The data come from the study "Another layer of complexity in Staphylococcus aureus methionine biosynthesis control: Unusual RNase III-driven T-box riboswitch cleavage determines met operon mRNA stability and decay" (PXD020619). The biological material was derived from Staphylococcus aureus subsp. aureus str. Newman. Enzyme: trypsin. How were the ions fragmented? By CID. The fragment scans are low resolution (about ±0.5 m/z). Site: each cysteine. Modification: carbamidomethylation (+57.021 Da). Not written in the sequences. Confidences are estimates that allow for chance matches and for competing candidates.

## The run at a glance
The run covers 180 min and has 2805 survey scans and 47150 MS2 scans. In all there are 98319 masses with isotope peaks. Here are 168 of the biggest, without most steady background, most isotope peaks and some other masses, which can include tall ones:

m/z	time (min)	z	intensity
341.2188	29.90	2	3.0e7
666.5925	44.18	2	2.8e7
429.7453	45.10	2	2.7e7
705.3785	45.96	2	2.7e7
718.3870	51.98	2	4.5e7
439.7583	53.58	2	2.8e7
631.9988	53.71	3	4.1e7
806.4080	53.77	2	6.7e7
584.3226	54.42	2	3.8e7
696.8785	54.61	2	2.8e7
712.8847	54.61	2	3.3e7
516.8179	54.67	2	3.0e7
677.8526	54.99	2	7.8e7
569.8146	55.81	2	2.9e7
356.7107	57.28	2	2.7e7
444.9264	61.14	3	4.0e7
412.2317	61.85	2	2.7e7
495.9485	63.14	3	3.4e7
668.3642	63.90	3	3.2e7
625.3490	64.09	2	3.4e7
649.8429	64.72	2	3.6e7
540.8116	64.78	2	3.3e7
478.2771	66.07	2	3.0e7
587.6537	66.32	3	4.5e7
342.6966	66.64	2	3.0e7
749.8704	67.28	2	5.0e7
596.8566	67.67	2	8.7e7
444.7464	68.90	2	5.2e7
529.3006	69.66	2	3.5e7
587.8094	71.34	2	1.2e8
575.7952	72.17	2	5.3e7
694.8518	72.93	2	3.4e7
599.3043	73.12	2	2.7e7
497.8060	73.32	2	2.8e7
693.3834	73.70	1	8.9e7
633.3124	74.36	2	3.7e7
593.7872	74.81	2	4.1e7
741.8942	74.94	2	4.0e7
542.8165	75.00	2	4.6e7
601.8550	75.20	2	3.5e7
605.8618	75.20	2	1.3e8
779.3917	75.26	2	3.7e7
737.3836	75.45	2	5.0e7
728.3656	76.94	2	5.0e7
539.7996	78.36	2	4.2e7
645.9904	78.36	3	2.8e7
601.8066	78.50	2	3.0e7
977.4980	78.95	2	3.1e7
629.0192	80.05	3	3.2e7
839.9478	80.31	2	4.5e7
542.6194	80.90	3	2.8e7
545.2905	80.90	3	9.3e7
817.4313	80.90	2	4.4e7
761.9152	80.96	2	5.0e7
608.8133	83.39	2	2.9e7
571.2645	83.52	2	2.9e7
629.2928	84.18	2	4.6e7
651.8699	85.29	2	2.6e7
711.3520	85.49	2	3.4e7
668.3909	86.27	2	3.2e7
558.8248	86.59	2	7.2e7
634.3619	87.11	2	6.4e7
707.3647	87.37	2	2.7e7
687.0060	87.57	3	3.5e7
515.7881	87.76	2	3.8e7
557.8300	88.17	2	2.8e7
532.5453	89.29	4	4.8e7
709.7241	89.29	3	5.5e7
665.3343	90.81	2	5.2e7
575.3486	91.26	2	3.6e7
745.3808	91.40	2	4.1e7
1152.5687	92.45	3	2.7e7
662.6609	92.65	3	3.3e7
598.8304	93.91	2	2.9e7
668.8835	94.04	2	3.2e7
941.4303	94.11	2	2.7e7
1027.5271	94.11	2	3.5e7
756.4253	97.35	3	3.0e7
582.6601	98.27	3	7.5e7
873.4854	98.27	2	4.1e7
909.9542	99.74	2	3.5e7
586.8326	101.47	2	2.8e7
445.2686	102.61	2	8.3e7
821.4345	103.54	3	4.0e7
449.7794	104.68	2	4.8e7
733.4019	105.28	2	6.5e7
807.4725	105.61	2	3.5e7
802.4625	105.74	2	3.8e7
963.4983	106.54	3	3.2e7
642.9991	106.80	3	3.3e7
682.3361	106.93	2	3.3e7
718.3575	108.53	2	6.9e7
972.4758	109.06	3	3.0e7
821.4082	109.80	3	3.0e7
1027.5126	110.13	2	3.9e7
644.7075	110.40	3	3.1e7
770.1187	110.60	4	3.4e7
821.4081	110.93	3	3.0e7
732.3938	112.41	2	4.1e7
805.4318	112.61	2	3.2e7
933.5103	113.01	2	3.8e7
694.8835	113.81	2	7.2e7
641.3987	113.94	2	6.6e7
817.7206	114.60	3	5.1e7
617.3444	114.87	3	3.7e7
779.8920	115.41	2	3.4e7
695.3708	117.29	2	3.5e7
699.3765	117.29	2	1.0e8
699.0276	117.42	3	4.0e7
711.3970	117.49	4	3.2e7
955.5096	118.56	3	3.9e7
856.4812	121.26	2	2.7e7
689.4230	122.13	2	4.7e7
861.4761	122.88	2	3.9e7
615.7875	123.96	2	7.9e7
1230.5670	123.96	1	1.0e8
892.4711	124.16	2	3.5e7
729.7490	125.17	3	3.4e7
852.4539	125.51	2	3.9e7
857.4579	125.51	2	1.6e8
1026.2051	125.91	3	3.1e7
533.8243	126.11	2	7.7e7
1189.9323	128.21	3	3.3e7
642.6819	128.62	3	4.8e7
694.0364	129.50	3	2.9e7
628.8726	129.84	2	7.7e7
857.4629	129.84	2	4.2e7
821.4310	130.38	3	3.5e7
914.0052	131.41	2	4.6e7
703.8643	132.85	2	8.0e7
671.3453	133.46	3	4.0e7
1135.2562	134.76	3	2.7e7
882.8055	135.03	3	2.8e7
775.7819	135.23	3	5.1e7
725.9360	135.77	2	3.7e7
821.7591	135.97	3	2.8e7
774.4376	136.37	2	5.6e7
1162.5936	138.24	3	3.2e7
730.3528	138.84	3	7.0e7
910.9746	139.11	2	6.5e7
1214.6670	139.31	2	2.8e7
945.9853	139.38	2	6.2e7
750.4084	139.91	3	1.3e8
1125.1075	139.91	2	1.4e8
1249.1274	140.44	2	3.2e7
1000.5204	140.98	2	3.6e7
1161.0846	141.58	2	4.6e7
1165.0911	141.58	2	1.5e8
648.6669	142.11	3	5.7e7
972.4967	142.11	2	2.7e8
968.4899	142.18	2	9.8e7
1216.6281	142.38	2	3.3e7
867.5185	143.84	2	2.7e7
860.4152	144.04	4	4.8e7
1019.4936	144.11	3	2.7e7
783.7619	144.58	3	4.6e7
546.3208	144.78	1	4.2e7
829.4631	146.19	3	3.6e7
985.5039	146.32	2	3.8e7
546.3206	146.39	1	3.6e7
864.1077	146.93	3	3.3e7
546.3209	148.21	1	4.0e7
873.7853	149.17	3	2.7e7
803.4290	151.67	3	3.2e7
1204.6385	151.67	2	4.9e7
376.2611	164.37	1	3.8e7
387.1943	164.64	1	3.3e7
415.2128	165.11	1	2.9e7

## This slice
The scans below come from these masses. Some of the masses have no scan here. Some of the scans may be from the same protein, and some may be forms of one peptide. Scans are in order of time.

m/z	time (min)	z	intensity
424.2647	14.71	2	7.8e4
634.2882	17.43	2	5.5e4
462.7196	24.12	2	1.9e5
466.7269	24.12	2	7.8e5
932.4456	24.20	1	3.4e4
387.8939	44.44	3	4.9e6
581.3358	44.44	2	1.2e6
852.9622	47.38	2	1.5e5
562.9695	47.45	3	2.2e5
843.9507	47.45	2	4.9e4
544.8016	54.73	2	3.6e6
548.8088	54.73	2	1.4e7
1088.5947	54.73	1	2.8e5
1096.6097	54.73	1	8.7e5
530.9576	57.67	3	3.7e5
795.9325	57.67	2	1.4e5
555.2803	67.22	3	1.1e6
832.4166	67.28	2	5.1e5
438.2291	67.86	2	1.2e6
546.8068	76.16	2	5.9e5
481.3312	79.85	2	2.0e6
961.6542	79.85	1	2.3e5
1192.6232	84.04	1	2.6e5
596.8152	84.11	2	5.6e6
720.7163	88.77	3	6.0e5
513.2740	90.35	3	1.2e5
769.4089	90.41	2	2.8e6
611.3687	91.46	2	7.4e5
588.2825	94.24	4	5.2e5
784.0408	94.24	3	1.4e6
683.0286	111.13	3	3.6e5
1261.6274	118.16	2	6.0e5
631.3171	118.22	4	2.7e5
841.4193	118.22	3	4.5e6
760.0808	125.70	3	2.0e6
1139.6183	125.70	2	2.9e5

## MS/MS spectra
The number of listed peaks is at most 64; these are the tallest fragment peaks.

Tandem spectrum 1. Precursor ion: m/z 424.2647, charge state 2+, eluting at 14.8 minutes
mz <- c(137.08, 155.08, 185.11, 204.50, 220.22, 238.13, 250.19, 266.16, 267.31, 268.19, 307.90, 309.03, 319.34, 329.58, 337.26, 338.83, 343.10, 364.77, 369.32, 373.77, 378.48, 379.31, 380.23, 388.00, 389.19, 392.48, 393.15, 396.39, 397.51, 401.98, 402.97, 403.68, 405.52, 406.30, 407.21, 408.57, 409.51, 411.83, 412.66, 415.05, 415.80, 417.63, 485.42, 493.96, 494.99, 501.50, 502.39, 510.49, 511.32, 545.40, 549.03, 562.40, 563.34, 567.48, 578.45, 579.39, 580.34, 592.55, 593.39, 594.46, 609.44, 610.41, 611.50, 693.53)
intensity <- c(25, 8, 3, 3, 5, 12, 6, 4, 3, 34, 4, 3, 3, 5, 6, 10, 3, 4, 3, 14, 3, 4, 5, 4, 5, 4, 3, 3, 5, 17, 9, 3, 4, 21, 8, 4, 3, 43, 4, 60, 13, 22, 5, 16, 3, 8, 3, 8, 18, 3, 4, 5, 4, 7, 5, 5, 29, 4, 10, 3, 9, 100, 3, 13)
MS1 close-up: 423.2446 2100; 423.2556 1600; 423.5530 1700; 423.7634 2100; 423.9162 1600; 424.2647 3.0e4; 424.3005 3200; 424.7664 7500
Fragment matches: 137.08 y1-H2O; 155.08 y1; 220.22 b2-H2O; 238.13 b2; 250.19 y2-H2O; 268.19 y2; 319.34 b3-H2O; 337.26 b3; 373.77 y6++; 379.31 y3-H2O; 380.23 y3-NH3; 415.05 parent-H2O++; 511.32 y4; 562.40 b5-H2O; 580.34 b5; 593.39 y5-NH3; 594.46 y5-NH3 M+1; 610.41 y5; 611.50 y5 M+1; 693.53 b6
Potential peptides:
#1 TK(+8.01)VNEIK(+8.01) (0.98)
From: Trigger factor (tig, P66934)

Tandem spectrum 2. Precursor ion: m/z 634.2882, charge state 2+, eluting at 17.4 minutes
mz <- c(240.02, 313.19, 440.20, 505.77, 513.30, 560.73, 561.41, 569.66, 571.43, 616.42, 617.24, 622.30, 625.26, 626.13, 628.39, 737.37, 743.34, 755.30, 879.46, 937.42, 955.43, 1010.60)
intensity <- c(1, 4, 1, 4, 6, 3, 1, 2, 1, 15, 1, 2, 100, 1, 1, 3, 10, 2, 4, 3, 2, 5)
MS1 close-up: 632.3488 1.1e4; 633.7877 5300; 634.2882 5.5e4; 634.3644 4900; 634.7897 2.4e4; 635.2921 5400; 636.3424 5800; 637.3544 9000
Fragment matches: 313.19 y2; 505.77 y8++; 513.30 y4; 560.73 y9-H2O++; 622.30 b5-H2O; 625.26 parent-H2O++; 737.37 b6-H2O; 743.34 y6; 755.30 b6; 879.46 y7; 937.42 b8-H2O; 955.43 b8; 1010.60 y8
Potential peptides:
#1 EQMK(+8.01)DDAEQR(+10.01) (0.99)
From: Trigger factor (tig, P66934)

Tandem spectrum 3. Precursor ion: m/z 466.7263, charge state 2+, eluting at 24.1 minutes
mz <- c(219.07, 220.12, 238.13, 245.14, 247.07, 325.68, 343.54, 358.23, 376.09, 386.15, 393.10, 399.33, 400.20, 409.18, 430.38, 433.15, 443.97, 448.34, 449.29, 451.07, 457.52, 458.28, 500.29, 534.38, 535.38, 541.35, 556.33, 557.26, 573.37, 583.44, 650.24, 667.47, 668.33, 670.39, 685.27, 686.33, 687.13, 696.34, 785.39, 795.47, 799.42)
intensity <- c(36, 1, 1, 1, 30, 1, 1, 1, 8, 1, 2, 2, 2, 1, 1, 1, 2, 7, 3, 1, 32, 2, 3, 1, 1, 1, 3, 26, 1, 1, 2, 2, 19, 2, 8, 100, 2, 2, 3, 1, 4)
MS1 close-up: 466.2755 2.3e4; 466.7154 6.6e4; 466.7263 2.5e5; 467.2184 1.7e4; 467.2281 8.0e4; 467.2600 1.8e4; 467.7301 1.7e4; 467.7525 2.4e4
Fragment matches: 219.07 a2; 247.07 b2; 376.09 b3; 393.10 y7++; 399.33 y3; 457.52 parent-H2O++; 500.29 y4; 557.26 y5; 668.33 y6-H2O; 686.33 y6; 785.39 y7; 799.42 b7
Potential peptides:
#1 FVEGTK(+8.01)ED (0.99)
From: Trigger factor (tig, P66934)

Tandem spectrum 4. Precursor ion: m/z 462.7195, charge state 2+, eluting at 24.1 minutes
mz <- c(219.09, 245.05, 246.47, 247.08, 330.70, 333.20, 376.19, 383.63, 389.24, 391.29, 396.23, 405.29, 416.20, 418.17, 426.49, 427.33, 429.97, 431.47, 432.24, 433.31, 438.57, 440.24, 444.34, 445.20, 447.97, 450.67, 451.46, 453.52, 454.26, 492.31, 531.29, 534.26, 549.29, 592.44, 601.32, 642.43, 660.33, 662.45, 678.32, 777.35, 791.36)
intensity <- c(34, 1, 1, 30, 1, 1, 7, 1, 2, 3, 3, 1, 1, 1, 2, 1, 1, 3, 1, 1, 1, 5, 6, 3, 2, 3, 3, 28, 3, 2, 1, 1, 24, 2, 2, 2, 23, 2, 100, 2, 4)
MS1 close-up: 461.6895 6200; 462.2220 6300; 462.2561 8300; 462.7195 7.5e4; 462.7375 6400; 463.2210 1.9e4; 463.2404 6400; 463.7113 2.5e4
Relative to scan 3, this peptide measures about 8.01 Da lighter. Shared peaks include that scan's b2 and b3. Moved by the same mass: that scan's b7 to 791.36, y3 to 391.29, y4 to 492.31, y5 to 549.29, y6 to 678.32.
Fragment matches: 219.09 a2; 247.08 b2; 376.19 b3; 391.29 y3; 396.23 b7++; 453.52 parent-H2O++; 492.31 y4; 549.29 y5; 660.33 y6-H2O; 662.45 b6; 678.32 y6; 777.35 y7; 791.36 b7
Potential peptides:
#1 FVEGTKED (0.99)
From: Trigger factor (tig, P66934)

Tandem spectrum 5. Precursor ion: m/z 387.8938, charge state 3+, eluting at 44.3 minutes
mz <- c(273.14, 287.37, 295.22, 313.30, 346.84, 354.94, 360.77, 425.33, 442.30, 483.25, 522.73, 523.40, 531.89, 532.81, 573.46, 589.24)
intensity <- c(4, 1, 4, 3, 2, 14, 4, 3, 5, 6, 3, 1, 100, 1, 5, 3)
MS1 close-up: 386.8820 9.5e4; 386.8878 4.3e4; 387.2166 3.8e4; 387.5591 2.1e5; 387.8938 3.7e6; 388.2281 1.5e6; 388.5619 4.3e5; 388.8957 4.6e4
Fragment matches: 313.30 y2; 354.94 y8+++; 360.77 b6++; 483.25 y7++; 531.89 y8++; 573.46 b5; 589.24 y4
Potential peptides:
#1 VPR(+10.01)PIFEQR(+10.01) (0.99)
From: Trigger factor (tig, P66934)

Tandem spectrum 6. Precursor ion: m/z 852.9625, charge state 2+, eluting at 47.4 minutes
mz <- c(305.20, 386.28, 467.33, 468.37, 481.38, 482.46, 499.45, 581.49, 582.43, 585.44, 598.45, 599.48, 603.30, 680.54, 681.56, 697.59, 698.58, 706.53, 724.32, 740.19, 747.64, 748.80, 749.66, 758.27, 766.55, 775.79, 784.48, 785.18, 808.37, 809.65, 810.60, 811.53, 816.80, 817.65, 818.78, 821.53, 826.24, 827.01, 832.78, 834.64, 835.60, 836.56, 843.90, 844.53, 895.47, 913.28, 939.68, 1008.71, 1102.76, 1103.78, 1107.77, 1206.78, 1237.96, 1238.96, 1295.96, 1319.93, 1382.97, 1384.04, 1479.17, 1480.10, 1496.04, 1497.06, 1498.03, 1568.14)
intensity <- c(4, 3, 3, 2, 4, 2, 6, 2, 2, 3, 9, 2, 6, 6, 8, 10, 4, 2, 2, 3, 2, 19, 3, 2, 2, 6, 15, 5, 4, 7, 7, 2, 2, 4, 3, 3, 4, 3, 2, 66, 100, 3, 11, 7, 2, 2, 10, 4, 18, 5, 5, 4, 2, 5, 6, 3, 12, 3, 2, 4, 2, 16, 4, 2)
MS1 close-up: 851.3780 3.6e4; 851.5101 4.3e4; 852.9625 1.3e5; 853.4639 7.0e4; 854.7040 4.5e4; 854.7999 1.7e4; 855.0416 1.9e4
Fragment matches: 305.20 b3-H2O; 386.28 y3; 467.33 b5; 481.38 y4-H2O; 499.45 y4; 581.49 y5-NH3; 585.44 b6-H2O; 598.45 y5; 599.48 y5 M+1; 603.30 b6; 680.54 y6-NH3; 697.59 y6; 698.58 y6 M+1; 748.80 y13++ or b7-H2O; 766.55 b7; 784.48 y14++; 843.90 parent-H2O++; 895.47 b8; 939.68 y8; 1008.71 b9; 1102.76 y9; 1103.78 y9 M+1; 1107.77 b10; 1206.78 b11; 1238.96 y10; 1295.96 y11; 1319.93 b12; 1382.97 y12; 1384.04 y12 M+1; 1497.06 y13; 1498.03 y13 M+1
Potential peptides:
#1 HANSGK(+8.01)YEIVVLSNR(+10.01) (0.99)
From: Universal stress protein family protein (NWMN_1600, A0A0H3K8R0)

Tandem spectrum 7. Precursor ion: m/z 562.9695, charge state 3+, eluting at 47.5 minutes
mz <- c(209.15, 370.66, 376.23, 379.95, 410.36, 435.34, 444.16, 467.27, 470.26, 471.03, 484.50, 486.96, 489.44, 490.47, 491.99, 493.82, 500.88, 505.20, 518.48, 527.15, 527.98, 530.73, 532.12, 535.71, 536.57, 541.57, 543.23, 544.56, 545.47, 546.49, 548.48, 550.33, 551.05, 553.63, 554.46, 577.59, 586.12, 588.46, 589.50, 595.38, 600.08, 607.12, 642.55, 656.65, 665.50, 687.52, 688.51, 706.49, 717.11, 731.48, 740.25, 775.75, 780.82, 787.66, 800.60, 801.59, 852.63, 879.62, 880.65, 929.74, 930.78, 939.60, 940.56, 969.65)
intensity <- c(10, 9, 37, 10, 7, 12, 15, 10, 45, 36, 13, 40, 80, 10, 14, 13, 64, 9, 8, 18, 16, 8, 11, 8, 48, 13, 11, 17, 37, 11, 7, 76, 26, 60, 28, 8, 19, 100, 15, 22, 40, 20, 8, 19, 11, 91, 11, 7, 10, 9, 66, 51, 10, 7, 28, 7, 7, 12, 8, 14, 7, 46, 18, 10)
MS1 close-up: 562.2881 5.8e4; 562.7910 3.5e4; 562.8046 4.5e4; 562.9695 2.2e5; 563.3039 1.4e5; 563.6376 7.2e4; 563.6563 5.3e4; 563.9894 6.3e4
Fragment matches: 209.15 b2; 376.23 y3; 379.95 b7++; 410.36 b4; 435.34 b8-H2O++; 444.16 b8++; 467.27 b5; 489.44 y4; 490.47 y4 M+1; 491.99 b9-H2O++; 500.88 b9++; 541.57 b10-H2O++; 550.33 b10++; 588.46 y5; 589.50 y5 M+1; 595.38 b6; 600.08 b11++; 656.65 b12++; 687.52 y6; 688.51 y6 M+1; 740.25 y13++; 775.75 y14++; 800.60 y7; 801.59 y7 M+1; 929.74 y8; 930.78 y8 M+1
Potential peptides:
#1 HANSGKYEIVVLSNR (0.99)
From: Universal stress protein family protein (NWMN_1600, A0A0H3K8R0)

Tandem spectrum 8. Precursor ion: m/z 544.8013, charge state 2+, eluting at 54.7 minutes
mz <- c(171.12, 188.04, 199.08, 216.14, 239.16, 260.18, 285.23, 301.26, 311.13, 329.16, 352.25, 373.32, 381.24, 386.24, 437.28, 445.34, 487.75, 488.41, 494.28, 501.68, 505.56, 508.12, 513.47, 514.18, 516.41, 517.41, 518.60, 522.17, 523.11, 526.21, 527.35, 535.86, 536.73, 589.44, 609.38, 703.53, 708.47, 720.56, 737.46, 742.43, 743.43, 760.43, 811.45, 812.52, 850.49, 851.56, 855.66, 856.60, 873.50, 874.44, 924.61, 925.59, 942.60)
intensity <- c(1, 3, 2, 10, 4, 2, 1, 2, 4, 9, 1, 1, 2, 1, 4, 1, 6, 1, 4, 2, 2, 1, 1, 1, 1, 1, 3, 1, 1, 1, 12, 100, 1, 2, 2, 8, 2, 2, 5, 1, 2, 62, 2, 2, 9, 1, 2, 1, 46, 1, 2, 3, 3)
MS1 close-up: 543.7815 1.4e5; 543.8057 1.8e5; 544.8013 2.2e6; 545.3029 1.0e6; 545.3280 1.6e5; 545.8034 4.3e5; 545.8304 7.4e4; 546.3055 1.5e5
Fragment matches: 188.04 a2; 216.14 b2; 311.13 b3-H2O; 329.16 b3; 437.28 y8++; 487.75 y9++; 535.86 parent-H2O++; 589.44 y5; 703.53 y6; 760.43 y7; 812.52 b8-NH3; 873.50 y8; 874.44 y8 M+1; 925.59 b9-NH3; 942.60 b9
Potential peptides:
#1 NTLGNTDIIK (0.99)
From: Trigger factor (tig, P66934)

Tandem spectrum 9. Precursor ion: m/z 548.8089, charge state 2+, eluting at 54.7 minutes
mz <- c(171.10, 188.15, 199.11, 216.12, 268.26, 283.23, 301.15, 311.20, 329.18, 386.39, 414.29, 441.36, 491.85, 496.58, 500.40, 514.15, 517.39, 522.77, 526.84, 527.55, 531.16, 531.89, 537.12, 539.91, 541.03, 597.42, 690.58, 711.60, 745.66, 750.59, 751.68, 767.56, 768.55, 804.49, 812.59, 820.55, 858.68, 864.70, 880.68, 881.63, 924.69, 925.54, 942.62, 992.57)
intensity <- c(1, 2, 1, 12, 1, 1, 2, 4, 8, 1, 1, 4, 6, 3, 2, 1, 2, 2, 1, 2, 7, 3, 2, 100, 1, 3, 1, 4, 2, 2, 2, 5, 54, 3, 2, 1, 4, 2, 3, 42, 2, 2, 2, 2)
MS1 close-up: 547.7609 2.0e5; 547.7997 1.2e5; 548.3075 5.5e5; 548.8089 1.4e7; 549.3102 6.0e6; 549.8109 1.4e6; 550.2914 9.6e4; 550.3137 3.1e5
Against scan 8, this peptide measures about 8.02 Da heavier. Shared peaks include that scan's b2 and b3. Moved by the same mass, divided by the ion's charge: that scan's y5 to 597.42, y6 to 711.60, y7 to 768.55, y8 to 881.63, y8++ to 441.36.
Fragment matches: 188.15 a2; 216.12 b2; 311.20 b3-H2O; 329.18 b3; 441.36 y8++; 491.85 y9++; 496.58 y4; 539.91 parent-H2O++; 597.42 y5; 711.60 y6; 768.55 y7; 881.63 y8; 924.69 b9-H2O
Potential peptides:
#1 NTLGNTDIIK(+8.01) (0.99)
From: Trigger factor (tig, P66934)

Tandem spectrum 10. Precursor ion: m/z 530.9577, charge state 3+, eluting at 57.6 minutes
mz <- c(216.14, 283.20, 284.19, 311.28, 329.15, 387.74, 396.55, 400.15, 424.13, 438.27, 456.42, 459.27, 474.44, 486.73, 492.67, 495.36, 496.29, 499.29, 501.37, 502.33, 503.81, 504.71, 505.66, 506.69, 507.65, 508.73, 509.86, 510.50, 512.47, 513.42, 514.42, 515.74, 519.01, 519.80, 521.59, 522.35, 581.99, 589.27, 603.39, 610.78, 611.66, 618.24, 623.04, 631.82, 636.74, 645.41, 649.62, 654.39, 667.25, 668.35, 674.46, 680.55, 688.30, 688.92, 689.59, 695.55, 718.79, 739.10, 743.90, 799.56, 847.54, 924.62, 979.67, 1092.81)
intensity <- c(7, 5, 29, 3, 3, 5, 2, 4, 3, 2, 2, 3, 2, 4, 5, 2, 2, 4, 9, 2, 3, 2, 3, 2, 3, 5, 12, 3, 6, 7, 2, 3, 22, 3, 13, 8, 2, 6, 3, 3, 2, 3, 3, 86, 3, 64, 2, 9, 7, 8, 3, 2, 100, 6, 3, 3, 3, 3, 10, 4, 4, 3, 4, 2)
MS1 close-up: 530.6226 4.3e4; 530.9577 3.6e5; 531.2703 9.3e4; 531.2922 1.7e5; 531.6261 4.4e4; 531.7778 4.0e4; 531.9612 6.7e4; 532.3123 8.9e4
Relative to scan 9, the neutral mass is about 494.25 Da heavier. Shared peaks include that scan's b2 and b3. Moved by the same mass, divided by the ion's charge: scan 9's y8++ to 688.30 (y12++ here), y9++ to 739.10 (y13++ here).
Fragment matches: 216.14 b2; 284.19 y2; 329.15 b3; 438.27 y7++; 513.42 y4; 514.42 y4 M+1; 603.39 y10++; 631.82 y11++; 645.41 b12-H2O++; 654.39 b12++; 688.30 y12++; 739.10 y13++
Potential peptides:
#1 NTLGNTDIIK(+8.01)NDVR(+10.01) (0.99)
From: Trigger factor (tig, P66934)

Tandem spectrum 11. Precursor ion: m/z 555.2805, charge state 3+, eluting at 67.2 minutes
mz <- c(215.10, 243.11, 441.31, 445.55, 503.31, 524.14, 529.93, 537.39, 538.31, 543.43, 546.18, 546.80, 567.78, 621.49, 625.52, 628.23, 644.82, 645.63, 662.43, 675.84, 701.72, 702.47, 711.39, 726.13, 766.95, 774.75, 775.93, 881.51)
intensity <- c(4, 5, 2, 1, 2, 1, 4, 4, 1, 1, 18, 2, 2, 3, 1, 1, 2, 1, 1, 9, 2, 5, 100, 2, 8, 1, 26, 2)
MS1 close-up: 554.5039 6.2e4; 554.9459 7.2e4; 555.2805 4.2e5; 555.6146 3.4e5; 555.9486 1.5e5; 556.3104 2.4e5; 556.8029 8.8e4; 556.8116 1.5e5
Fragment matches: 215.10 a2; 243.11 b2; 675.84 y11++; 702.47 y12-H2O++; 711.39 y12++; 766.95 y13-H2O++; 775.93 y13++
Potential peptides:
#1 IEATDEDIDK(+8.01)ELEK(+8.01) (0.99)
From: Trigger factor (tig, P66934)

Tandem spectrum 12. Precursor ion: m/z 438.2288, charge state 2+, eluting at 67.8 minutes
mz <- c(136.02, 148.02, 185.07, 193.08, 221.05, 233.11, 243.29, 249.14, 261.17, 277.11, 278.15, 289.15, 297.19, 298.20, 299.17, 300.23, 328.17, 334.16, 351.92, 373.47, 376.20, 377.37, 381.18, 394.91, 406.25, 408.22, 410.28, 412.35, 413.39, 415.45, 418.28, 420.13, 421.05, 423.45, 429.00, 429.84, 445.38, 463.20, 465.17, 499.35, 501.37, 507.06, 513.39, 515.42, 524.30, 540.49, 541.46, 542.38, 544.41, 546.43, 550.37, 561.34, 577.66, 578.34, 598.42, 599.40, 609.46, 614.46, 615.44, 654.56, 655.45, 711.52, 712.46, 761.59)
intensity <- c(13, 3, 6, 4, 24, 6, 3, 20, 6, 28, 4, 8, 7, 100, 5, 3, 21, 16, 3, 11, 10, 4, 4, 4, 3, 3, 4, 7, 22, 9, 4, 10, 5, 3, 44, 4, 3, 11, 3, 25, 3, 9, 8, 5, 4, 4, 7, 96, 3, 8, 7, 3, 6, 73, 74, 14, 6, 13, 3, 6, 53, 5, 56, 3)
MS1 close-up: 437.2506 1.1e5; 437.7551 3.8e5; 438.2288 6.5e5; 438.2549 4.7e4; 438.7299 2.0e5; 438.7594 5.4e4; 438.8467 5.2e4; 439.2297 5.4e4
Fragment matches: 185.07 y1; 193.08 a2; 221.05 b2; 298.20 y2; 328.17 y5++; 334.16 b3; 413.39 y3; 429.00 parent-H2O++; 445.38 b4-H2O; 463.20 b4; 524.30 y4-H2O; 542.38 y4; 578.34 b5; 655.45 y5; 712.46 y6
Potential peptides:
#1 YGIEDIR(+10.01) (0.99)
From: Phenylalanine--tRNA ligase alpha subunit (pheS, A6QG39)

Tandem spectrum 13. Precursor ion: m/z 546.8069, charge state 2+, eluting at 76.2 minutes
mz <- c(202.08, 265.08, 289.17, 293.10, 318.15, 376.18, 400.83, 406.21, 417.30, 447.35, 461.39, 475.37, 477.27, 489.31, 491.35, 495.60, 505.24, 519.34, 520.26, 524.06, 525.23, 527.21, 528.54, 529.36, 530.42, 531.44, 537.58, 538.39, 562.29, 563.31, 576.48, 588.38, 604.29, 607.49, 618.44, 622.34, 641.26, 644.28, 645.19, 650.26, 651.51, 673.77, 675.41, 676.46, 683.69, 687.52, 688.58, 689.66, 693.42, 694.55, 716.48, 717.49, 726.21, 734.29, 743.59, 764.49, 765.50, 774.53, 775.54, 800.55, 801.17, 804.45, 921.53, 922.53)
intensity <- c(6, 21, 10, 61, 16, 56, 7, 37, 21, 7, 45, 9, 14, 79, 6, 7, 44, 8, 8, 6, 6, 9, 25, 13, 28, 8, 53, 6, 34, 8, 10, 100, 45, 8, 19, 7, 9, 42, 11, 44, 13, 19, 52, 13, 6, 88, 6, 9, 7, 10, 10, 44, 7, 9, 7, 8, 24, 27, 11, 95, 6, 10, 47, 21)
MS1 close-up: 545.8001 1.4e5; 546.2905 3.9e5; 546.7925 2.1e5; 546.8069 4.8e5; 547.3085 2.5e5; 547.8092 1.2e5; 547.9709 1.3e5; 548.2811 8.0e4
Against scan 7, this peptide measures about 594.29 Da lighter. The peaks in common include scan 7's y3, y4, y5, y6 and y7.
Fragment matches: 265.08 a2; 289.17 y2; 293.10 b2; 376.18 y3; 400.83 y7++; 406.21 b3; 477.27 a4; 489.31 y4; 505.24 b4; 537.58 parent-H2O++; 588.38 y5; 604.29 b5; 687.52 y6; 688.58 y6 M+1; 717.49 b6; 800.55 y7; 804.45 b7
Potential peptides:
#1 YEIVVLSNR (0.99)
From: Universal stress protein family protein (NWMN_1600, A0A0H3K8R0)

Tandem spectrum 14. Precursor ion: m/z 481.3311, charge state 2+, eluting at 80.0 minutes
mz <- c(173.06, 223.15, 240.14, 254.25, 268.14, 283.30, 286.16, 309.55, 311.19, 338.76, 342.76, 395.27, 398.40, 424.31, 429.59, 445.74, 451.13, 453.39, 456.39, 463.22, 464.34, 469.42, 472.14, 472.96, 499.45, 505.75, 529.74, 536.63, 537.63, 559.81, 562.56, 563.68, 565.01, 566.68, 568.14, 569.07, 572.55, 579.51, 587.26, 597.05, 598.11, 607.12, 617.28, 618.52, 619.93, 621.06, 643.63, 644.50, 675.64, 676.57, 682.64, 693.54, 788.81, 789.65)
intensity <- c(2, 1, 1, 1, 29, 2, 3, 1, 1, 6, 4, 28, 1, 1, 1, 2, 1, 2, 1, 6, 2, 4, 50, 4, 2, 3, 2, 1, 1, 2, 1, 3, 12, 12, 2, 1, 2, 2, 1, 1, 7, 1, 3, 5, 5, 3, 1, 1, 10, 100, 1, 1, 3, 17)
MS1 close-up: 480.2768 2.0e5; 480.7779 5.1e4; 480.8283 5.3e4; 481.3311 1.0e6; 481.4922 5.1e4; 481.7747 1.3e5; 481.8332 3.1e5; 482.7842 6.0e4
Fragment matches: 268.14 b3-H2O; 286.16 b3; 338.76 y6++; 395.27 y7++; 472.14 parent-H2O++; 579.51 y5; 676.57 y6; 789.65 y7
Potential peptides:
#1 ATIPVLIVK(+8.01) (0.99)
From: Universal stress protein family protein (NWMN_1600, A0A0H3K8R0)

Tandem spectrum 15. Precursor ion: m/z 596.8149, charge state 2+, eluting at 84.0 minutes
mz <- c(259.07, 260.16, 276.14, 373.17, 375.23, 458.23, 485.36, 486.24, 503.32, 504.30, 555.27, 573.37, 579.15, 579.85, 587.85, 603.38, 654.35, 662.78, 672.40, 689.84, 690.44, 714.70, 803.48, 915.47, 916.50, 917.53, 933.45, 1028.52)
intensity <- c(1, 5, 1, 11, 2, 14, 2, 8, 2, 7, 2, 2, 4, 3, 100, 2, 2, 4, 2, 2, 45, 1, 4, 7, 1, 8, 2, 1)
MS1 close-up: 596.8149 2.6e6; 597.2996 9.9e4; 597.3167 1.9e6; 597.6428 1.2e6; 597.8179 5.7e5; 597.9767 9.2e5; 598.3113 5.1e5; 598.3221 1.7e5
Fragment matches: 260.16 y2; 276.14 b2; 373.17 b3-NH3; 375.23 y3; 503.32 b4; 504.30 y4; 573.37 b5-NH3; 587.85 parent-H2O++; 603.38 y5; 690.44 y6; 803.48 y7; 915.47 b8-H2O; 917.53 y8; 933.45 b8; 1028.52 b9-H2O
Potential peptides:
#1 QFNISVEDIK (0.99)
From: Trigger factor (tig, P66934)

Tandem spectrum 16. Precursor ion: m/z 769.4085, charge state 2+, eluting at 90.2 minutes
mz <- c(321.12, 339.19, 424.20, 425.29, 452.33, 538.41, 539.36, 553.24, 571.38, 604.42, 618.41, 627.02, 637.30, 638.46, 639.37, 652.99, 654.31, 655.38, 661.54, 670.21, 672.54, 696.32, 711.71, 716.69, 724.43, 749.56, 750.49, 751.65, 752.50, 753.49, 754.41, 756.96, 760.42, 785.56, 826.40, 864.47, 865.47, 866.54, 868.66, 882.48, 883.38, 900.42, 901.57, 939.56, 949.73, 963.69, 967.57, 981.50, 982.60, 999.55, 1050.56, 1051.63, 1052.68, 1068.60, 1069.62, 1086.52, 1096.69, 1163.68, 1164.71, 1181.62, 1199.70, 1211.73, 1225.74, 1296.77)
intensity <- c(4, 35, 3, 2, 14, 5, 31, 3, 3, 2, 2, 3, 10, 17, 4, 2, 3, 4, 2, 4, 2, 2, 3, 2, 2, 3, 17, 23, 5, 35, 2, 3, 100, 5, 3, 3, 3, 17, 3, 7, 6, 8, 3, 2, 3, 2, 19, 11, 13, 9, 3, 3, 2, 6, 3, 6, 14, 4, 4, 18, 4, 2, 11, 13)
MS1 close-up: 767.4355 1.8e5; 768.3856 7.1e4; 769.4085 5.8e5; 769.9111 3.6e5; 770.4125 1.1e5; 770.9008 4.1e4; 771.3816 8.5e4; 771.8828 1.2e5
Fragment matches: 339.19 y3; 424.20 b4-H2O; 452.33 y4; 539.36 y5; 553.24 b5-H2O; 571.38 b5; 638.46 y6; 639.37 y6 M+1; 654.31 b6-H2O; 655.38 b6-NH3; 753.49 y7; 754.41 y7 M+1; 760.42 parent-H2O++; 785.56 b7; 866.54 y8; 882.48 b8-H2O; 900.42 b8; 901.57 b8 M+1; 967.57 y9; 981.50 b9-H2O; 982.60 b9-NH3; 999.55 b9; 1068.60 b10-H2O; 1086.52 b10; 1096.69 y10; 1181.62 b11-H2O; 1199.70 b11; 1225.74 y11; 1296.77 y12 or b12
Potential peptides:
#1 QLAEETIDVSLPGR(+10.01) (0.99)
From: Phenylalanine--tRNA ligase alpha subunit (pheS, A6QG39)

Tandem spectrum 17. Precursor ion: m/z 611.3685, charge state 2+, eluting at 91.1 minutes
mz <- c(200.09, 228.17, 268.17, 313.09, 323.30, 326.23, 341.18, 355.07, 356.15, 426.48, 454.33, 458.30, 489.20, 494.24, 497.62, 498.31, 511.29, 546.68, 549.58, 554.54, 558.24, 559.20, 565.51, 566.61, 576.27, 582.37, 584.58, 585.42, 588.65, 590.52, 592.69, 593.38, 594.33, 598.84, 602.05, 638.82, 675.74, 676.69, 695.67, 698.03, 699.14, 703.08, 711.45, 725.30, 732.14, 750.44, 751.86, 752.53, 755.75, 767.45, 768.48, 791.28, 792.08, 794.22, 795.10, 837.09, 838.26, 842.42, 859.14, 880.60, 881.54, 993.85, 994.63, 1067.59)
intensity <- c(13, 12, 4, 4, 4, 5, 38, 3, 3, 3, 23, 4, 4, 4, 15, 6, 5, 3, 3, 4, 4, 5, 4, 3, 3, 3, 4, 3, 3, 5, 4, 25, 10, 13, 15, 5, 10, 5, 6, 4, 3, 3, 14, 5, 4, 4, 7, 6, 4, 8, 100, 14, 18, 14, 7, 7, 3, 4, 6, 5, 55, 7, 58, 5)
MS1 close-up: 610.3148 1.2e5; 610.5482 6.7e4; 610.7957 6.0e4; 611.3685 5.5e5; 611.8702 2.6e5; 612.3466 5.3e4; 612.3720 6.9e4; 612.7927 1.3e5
Fragment matches: 200.09 a2; 228.17 b2; 268.17 y2; 323.30 b3-H2O; 341.18 b3; 454.33 b4; 494.24 b5-NH3; 511.29 b5; 593.38 b6-NH3; 711.45 y6; 750.44 y7-H2O; 768.48 y7; 881.54 y8; 994.63 y9; 1067.59 b10
Potential peptides:
#1 NILLGVDTQLK(+8.01) (0.99)
From: Universal stress protein family protein (NWMN_1600, A0A0H3K8R0)

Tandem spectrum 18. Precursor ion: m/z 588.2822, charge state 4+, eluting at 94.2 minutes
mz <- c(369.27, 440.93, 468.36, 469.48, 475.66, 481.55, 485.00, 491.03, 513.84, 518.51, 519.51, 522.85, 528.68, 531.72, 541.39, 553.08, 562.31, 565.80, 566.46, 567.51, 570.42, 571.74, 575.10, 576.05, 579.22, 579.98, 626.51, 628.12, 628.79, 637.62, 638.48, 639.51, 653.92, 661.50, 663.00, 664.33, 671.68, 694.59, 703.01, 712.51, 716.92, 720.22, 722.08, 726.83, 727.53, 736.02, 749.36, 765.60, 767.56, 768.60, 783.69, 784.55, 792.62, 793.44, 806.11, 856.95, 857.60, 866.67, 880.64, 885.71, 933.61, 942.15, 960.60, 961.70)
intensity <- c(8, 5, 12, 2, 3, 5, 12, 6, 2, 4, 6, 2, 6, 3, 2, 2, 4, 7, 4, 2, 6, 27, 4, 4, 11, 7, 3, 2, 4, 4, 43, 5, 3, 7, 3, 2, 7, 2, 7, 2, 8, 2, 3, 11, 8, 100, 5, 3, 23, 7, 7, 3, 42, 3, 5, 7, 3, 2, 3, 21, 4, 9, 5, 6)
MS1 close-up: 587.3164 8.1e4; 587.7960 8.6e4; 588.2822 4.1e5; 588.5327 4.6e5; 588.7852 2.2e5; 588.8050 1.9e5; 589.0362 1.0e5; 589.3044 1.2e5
Fragment matches: 369.27 y3; 468.36 y4; 469.48 y4 M+1; 571.74 b15+++; 638.48 y6; 639.51 y6 M+1; 716.92 y19+++; 726.83 b13-H2O++ or b20-H2O+++; 736.02 b13++; 767.56 y7; 768.60 y7 M+1; 792.62 b14++; 880.64 y8; 885.71 b16++; 942.15 b17++
Potential peptides:
#1 DSDDATHSHQFTQIEGLVVDK(+8.01) (0.99)
From: Phenylalanine--tRNA ligase alpha subunit (pheS, A6QG39)

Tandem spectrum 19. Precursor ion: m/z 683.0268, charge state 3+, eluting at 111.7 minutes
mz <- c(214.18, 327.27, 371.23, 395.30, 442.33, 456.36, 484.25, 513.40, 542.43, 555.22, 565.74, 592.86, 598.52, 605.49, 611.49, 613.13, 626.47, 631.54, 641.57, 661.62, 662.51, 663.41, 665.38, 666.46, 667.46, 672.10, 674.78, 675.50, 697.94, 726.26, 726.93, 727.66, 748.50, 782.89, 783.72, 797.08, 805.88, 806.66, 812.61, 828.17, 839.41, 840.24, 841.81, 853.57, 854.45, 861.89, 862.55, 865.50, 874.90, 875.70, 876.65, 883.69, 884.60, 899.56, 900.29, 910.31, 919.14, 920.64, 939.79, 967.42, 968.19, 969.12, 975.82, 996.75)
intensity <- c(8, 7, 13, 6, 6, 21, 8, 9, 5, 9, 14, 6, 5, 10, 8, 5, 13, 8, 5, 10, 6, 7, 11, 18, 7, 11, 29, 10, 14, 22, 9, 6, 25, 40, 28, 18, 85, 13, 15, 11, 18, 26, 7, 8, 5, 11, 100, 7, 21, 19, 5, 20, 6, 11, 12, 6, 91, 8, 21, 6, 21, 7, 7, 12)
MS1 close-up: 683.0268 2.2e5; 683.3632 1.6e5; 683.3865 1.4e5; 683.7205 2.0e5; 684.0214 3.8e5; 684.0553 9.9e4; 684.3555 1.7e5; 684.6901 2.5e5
Fragment matches: 371.23 b4; 626.47 y15+++; 661.62 y10++; 726.26 b7 or y11++; 782.89 y12++; 839.41 y13++; 865.50 y14-H2O++; 874.90 y14++; 967.42 y16++
Potential peptides:
#1 LGEALIEVSEIR(+10.01)EPCWK(+8.01) (0.65)
From: Uncharacterized protein (NWMN_2238, A0A0H3KA47), if the peptide is right

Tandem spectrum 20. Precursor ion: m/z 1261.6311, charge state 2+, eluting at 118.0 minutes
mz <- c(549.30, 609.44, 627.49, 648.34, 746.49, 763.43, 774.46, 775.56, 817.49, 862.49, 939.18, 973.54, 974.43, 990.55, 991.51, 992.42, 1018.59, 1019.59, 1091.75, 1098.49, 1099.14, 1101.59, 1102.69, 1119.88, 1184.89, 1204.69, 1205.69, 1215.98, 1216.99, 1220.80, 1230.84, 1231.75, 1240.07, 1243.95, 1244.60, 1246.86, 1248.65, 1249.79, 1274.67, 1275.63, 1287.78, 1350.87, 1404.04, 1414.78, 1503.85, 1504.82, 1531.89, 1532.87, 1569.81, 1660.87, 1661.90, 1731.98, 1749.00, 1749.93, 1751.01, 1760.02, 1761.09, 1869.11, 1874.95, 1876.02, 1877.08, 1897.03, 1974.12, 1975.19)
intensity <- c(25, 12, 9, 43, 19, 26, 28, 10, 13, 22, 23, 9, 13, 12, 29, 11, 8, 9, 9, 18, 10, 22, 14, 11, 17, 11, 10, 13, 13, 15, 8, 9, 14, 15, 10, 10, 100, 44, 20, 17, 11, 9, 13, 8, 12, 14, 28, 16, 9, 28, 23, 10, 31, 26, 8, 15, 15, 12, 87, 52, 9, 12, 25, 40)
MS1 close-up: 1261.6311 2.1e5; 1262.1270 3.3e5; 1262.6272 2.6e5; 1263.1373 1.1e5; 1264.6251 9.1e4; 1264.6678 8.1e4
Fragment matches: 549.30 y4; 609.44 b5-H2O; 627.49 b5; 648.34 y5; 746.49 a6; 763.43 y6; 774.46 b6; 775.56 b6 M+1; 862.49 y7; 973.54 y8-H2O; 974.43 y8-NH3; 990.55 a8; 991.51 y8; 992.42 y8 M+1; 1018.59 b8; 1101.59 b9-H2O; 1248.65 b10; 1249.79 b10 M+1; 1274.67 y11; 1275.63 y11 M+1; 1414.78 b12-H2O; 1503.85 a13; 1504.82 y13; 1531.89 b13; 1532.87 b13 M+1; 1660.87 b14; 1661.90 b14 M+1; 1749.00 y15; 1749.93 y15 M+1; 1760.02 b15; 1761.09 b15 M+1; 1874.95 b16; 1876.02 b16 M+1; 1974.12 b17
Potential peptides:
#1 LR(+10.01)PSYFPFTEPSVEVDVSCFK(+8.01) (0.90)
From: Phenylalanine--tRNA ligase alpha subunit (pheS, A6QG39)

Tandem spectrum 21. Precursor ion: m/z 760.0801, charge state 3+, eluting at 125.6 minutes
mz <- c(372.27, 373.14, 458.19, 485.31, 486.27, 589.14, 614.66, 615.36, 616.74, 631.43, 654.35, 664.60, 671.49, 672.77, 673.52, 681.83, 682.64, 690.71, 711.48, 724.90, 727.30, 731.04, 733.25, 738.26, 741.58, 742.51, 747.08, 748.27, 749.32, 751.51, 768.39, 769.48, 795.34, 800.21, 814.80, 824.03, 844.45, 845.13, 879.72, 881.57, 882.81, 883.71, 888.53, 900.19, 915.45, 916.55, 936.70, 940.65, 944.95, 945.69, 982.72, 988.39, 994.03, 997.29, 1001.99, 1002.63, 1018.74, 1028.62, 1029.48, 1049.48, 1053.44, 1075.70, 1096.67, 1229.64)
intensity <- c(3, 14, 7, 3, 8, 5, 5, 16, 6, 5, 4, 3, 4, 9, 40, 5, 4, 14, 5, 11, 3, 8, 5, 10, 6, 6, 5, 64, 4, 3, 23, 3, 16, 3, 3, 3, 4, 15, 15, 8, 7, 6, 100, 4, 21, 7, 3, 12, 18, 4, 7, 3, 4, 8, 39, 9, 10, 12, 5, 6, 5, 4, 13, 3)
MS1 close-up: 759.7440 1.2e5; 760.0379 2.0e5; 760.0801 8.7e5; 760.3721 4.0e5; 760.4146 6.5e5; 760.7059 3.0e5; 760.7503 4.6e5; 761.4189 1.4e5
Against scan 9, the neutral mass is about 1181.62 Da heavier. The peaks in common include scan 9's y6, y7 and y8.
Fragment matches: 372.27 b3-H2O; 373.14 b3-NH3; 485.31 b4-H2O; 486.27 b4-NH3; 671.49 b6-H2O; 673.52 y12++; 711.48 y6; 731.04 y13++; 768.39 y7; 769.48 y7 M+1; 795.34 y14++; 845.13 y15++; 879.72 y16-H2O++; 881.57 y8; 888.53 y16++; 915.45 b8-H2O; 916.55 b8-H2O M+1; 940.65 b17-H2O++; 944.95 y17++; 982.72 y9; 997.29 b18-H2O++; 1001.99 y18++; 1028.62 b9-H2O; 1075.70 y19++; 1096.67 y10
Potential peptides:
#1 QFNISVEDIK(+8.01)NTLGNTDIIK(+8.01) (0.99)
From: Trigger factor (tig, P66934)

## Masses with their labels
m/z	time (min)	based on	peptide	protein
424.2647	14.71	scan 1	TK(+8.01)VNEIK(+8.01)	tig
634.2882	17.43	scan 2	EQMK(+8.01)DDAEQR(+10.01)	tig
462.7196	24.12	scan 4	FVEGTKED	tig
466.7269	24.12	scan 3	FVEGTK(+8.01)ED	tig
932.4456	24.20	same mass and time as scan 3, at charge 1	FVEGTK(+8.01)ED	tig
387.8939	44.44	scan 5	VPR(+10.01)PIFEQR(+10.01)	tig
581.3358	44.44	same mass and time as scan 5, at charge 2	VPR(+10.01)PIFEQR(+10.01)	tig
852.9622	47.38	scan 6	HANSGK(+8.01)YEIVVLSNR(+10.01)	Universal stress protein family protein (A0A0H3K8R0)
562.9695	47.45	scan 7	HANSGKYEIVVLSNR	Universal stress protein family protein (A0A0H3K8R0)
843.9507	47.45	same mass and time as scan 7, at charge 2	HANSGKYEIVVLSNR	Universal stress protein family protein (A0A0H3K8R0)
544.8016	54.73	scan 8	NTLGNTDIIK	tig
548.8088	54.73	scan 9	NTLGNTDIIK(+8.01)	tig
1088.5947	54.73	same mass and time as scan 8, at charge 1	NTLGNTDIIK	tig
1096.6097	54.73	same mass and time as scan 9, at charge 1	NTLGNTDIIK(+8.01)	tig
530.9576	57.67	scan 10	NTLGNTDIIK(+8.01)NDVR(+10.01)	tig
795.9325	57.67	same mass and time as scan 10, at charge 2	NTLGNTDIIK(+8.01)NDVR(+10.01)	tig
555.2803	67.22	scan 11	IEATDEDIDK(+8.01)ELEK(+8.01)	tig
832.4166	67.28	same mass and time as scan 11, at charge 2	IEATDEDIDK(+8.01)ELEK(+8.01)	tig
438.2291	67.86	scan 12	YGIEDIR(+10.01)	pheS
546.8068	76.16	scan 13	YEIVVLSNR	Universal stress protein family protein (A0A0H3K8R0)
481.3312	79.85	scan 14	ATIPVLIVK(+8.01)	Universal stress protein family protein (A0A0H3K8R0)
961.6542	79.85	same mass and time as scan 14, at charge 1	ATIPVLIVK(+8.01)	Universal stress protein family protein (A0A0H3K8R0)
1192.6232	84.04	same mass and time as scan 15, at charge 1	QFNISVEDIK	tig
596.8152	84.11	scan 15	QFNISVEDIK	tig
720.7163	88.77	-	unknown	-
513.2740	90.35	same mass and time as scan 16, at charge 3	QLAEETIDVSLPGR(+10.01)	pheS
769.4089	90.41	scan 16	QLAEETIDVSLPGR(+10.01)	pheS
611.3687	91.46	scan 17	NILLGVDTQLK(+8.01)	Universal stress protein family protein (A0A0H3K8R0)
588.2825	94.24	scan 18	DSDDATHSHQFTQIEGLVVDK(+8.01)	pheS
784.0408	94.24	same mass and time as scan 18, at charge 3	DSDDATHSHQFTQIEGLVVDK(+8.01)	pheS
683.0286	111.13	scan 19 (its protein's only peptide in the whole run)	LGEALIEVSEIR(+10.01)EPCWK(+8.01) (uncertain)	Uncharacterized protein (A0A0H3KA47), if the peptide is right (rests on one peptide)
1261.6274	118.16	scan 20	LR(+10.01)PSYFPFTEPSVEVDVSCFK(+8.01)	pheS
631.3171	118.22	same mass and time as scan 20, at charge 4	LR(+10.01)PSYFPFTEPSVEVDVSCFK(+8.01)	pheS
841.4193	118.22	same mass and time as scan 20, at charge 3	LR(+10.01)PSYFPFTEPSVEVDVSCFK(+8.01)	pheS
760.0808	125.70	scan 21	QFNISVEDIK(+8.01)NTLGNTDIIK(+8.01)	tig
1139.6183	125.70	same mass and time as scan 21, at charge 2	QFNISVEDIK(+8.01)NTLGNTDIIK(+8.01)	tig

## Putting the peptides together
- Scans 1, 2, 3, 4, 5, 8, 9, 10, 11, 15 and 21: 9 peptides of Trigger factor (tig, P66934). These scans cover residues 49-57, 237-243, 347-356, 372-385, 389-412 and 426-433 of its 433 residues.
- Scans 6, 7, 13, 14 and 17: 4 peptides of Universal stress protein family protein (NWMN_1600, A0A0H3K8R0). These scans cover residues 4-14, 94-108 and 129-137 of its 137 residues.
- Scans 12, 16, 18 and 20: 4 peptides of Phenylalanine--tRNA ligase alpha subunit (pheS, A6QG39). These scans cover residues 89-102, 202-222, 249-269 and 324-330 of its 352 residues.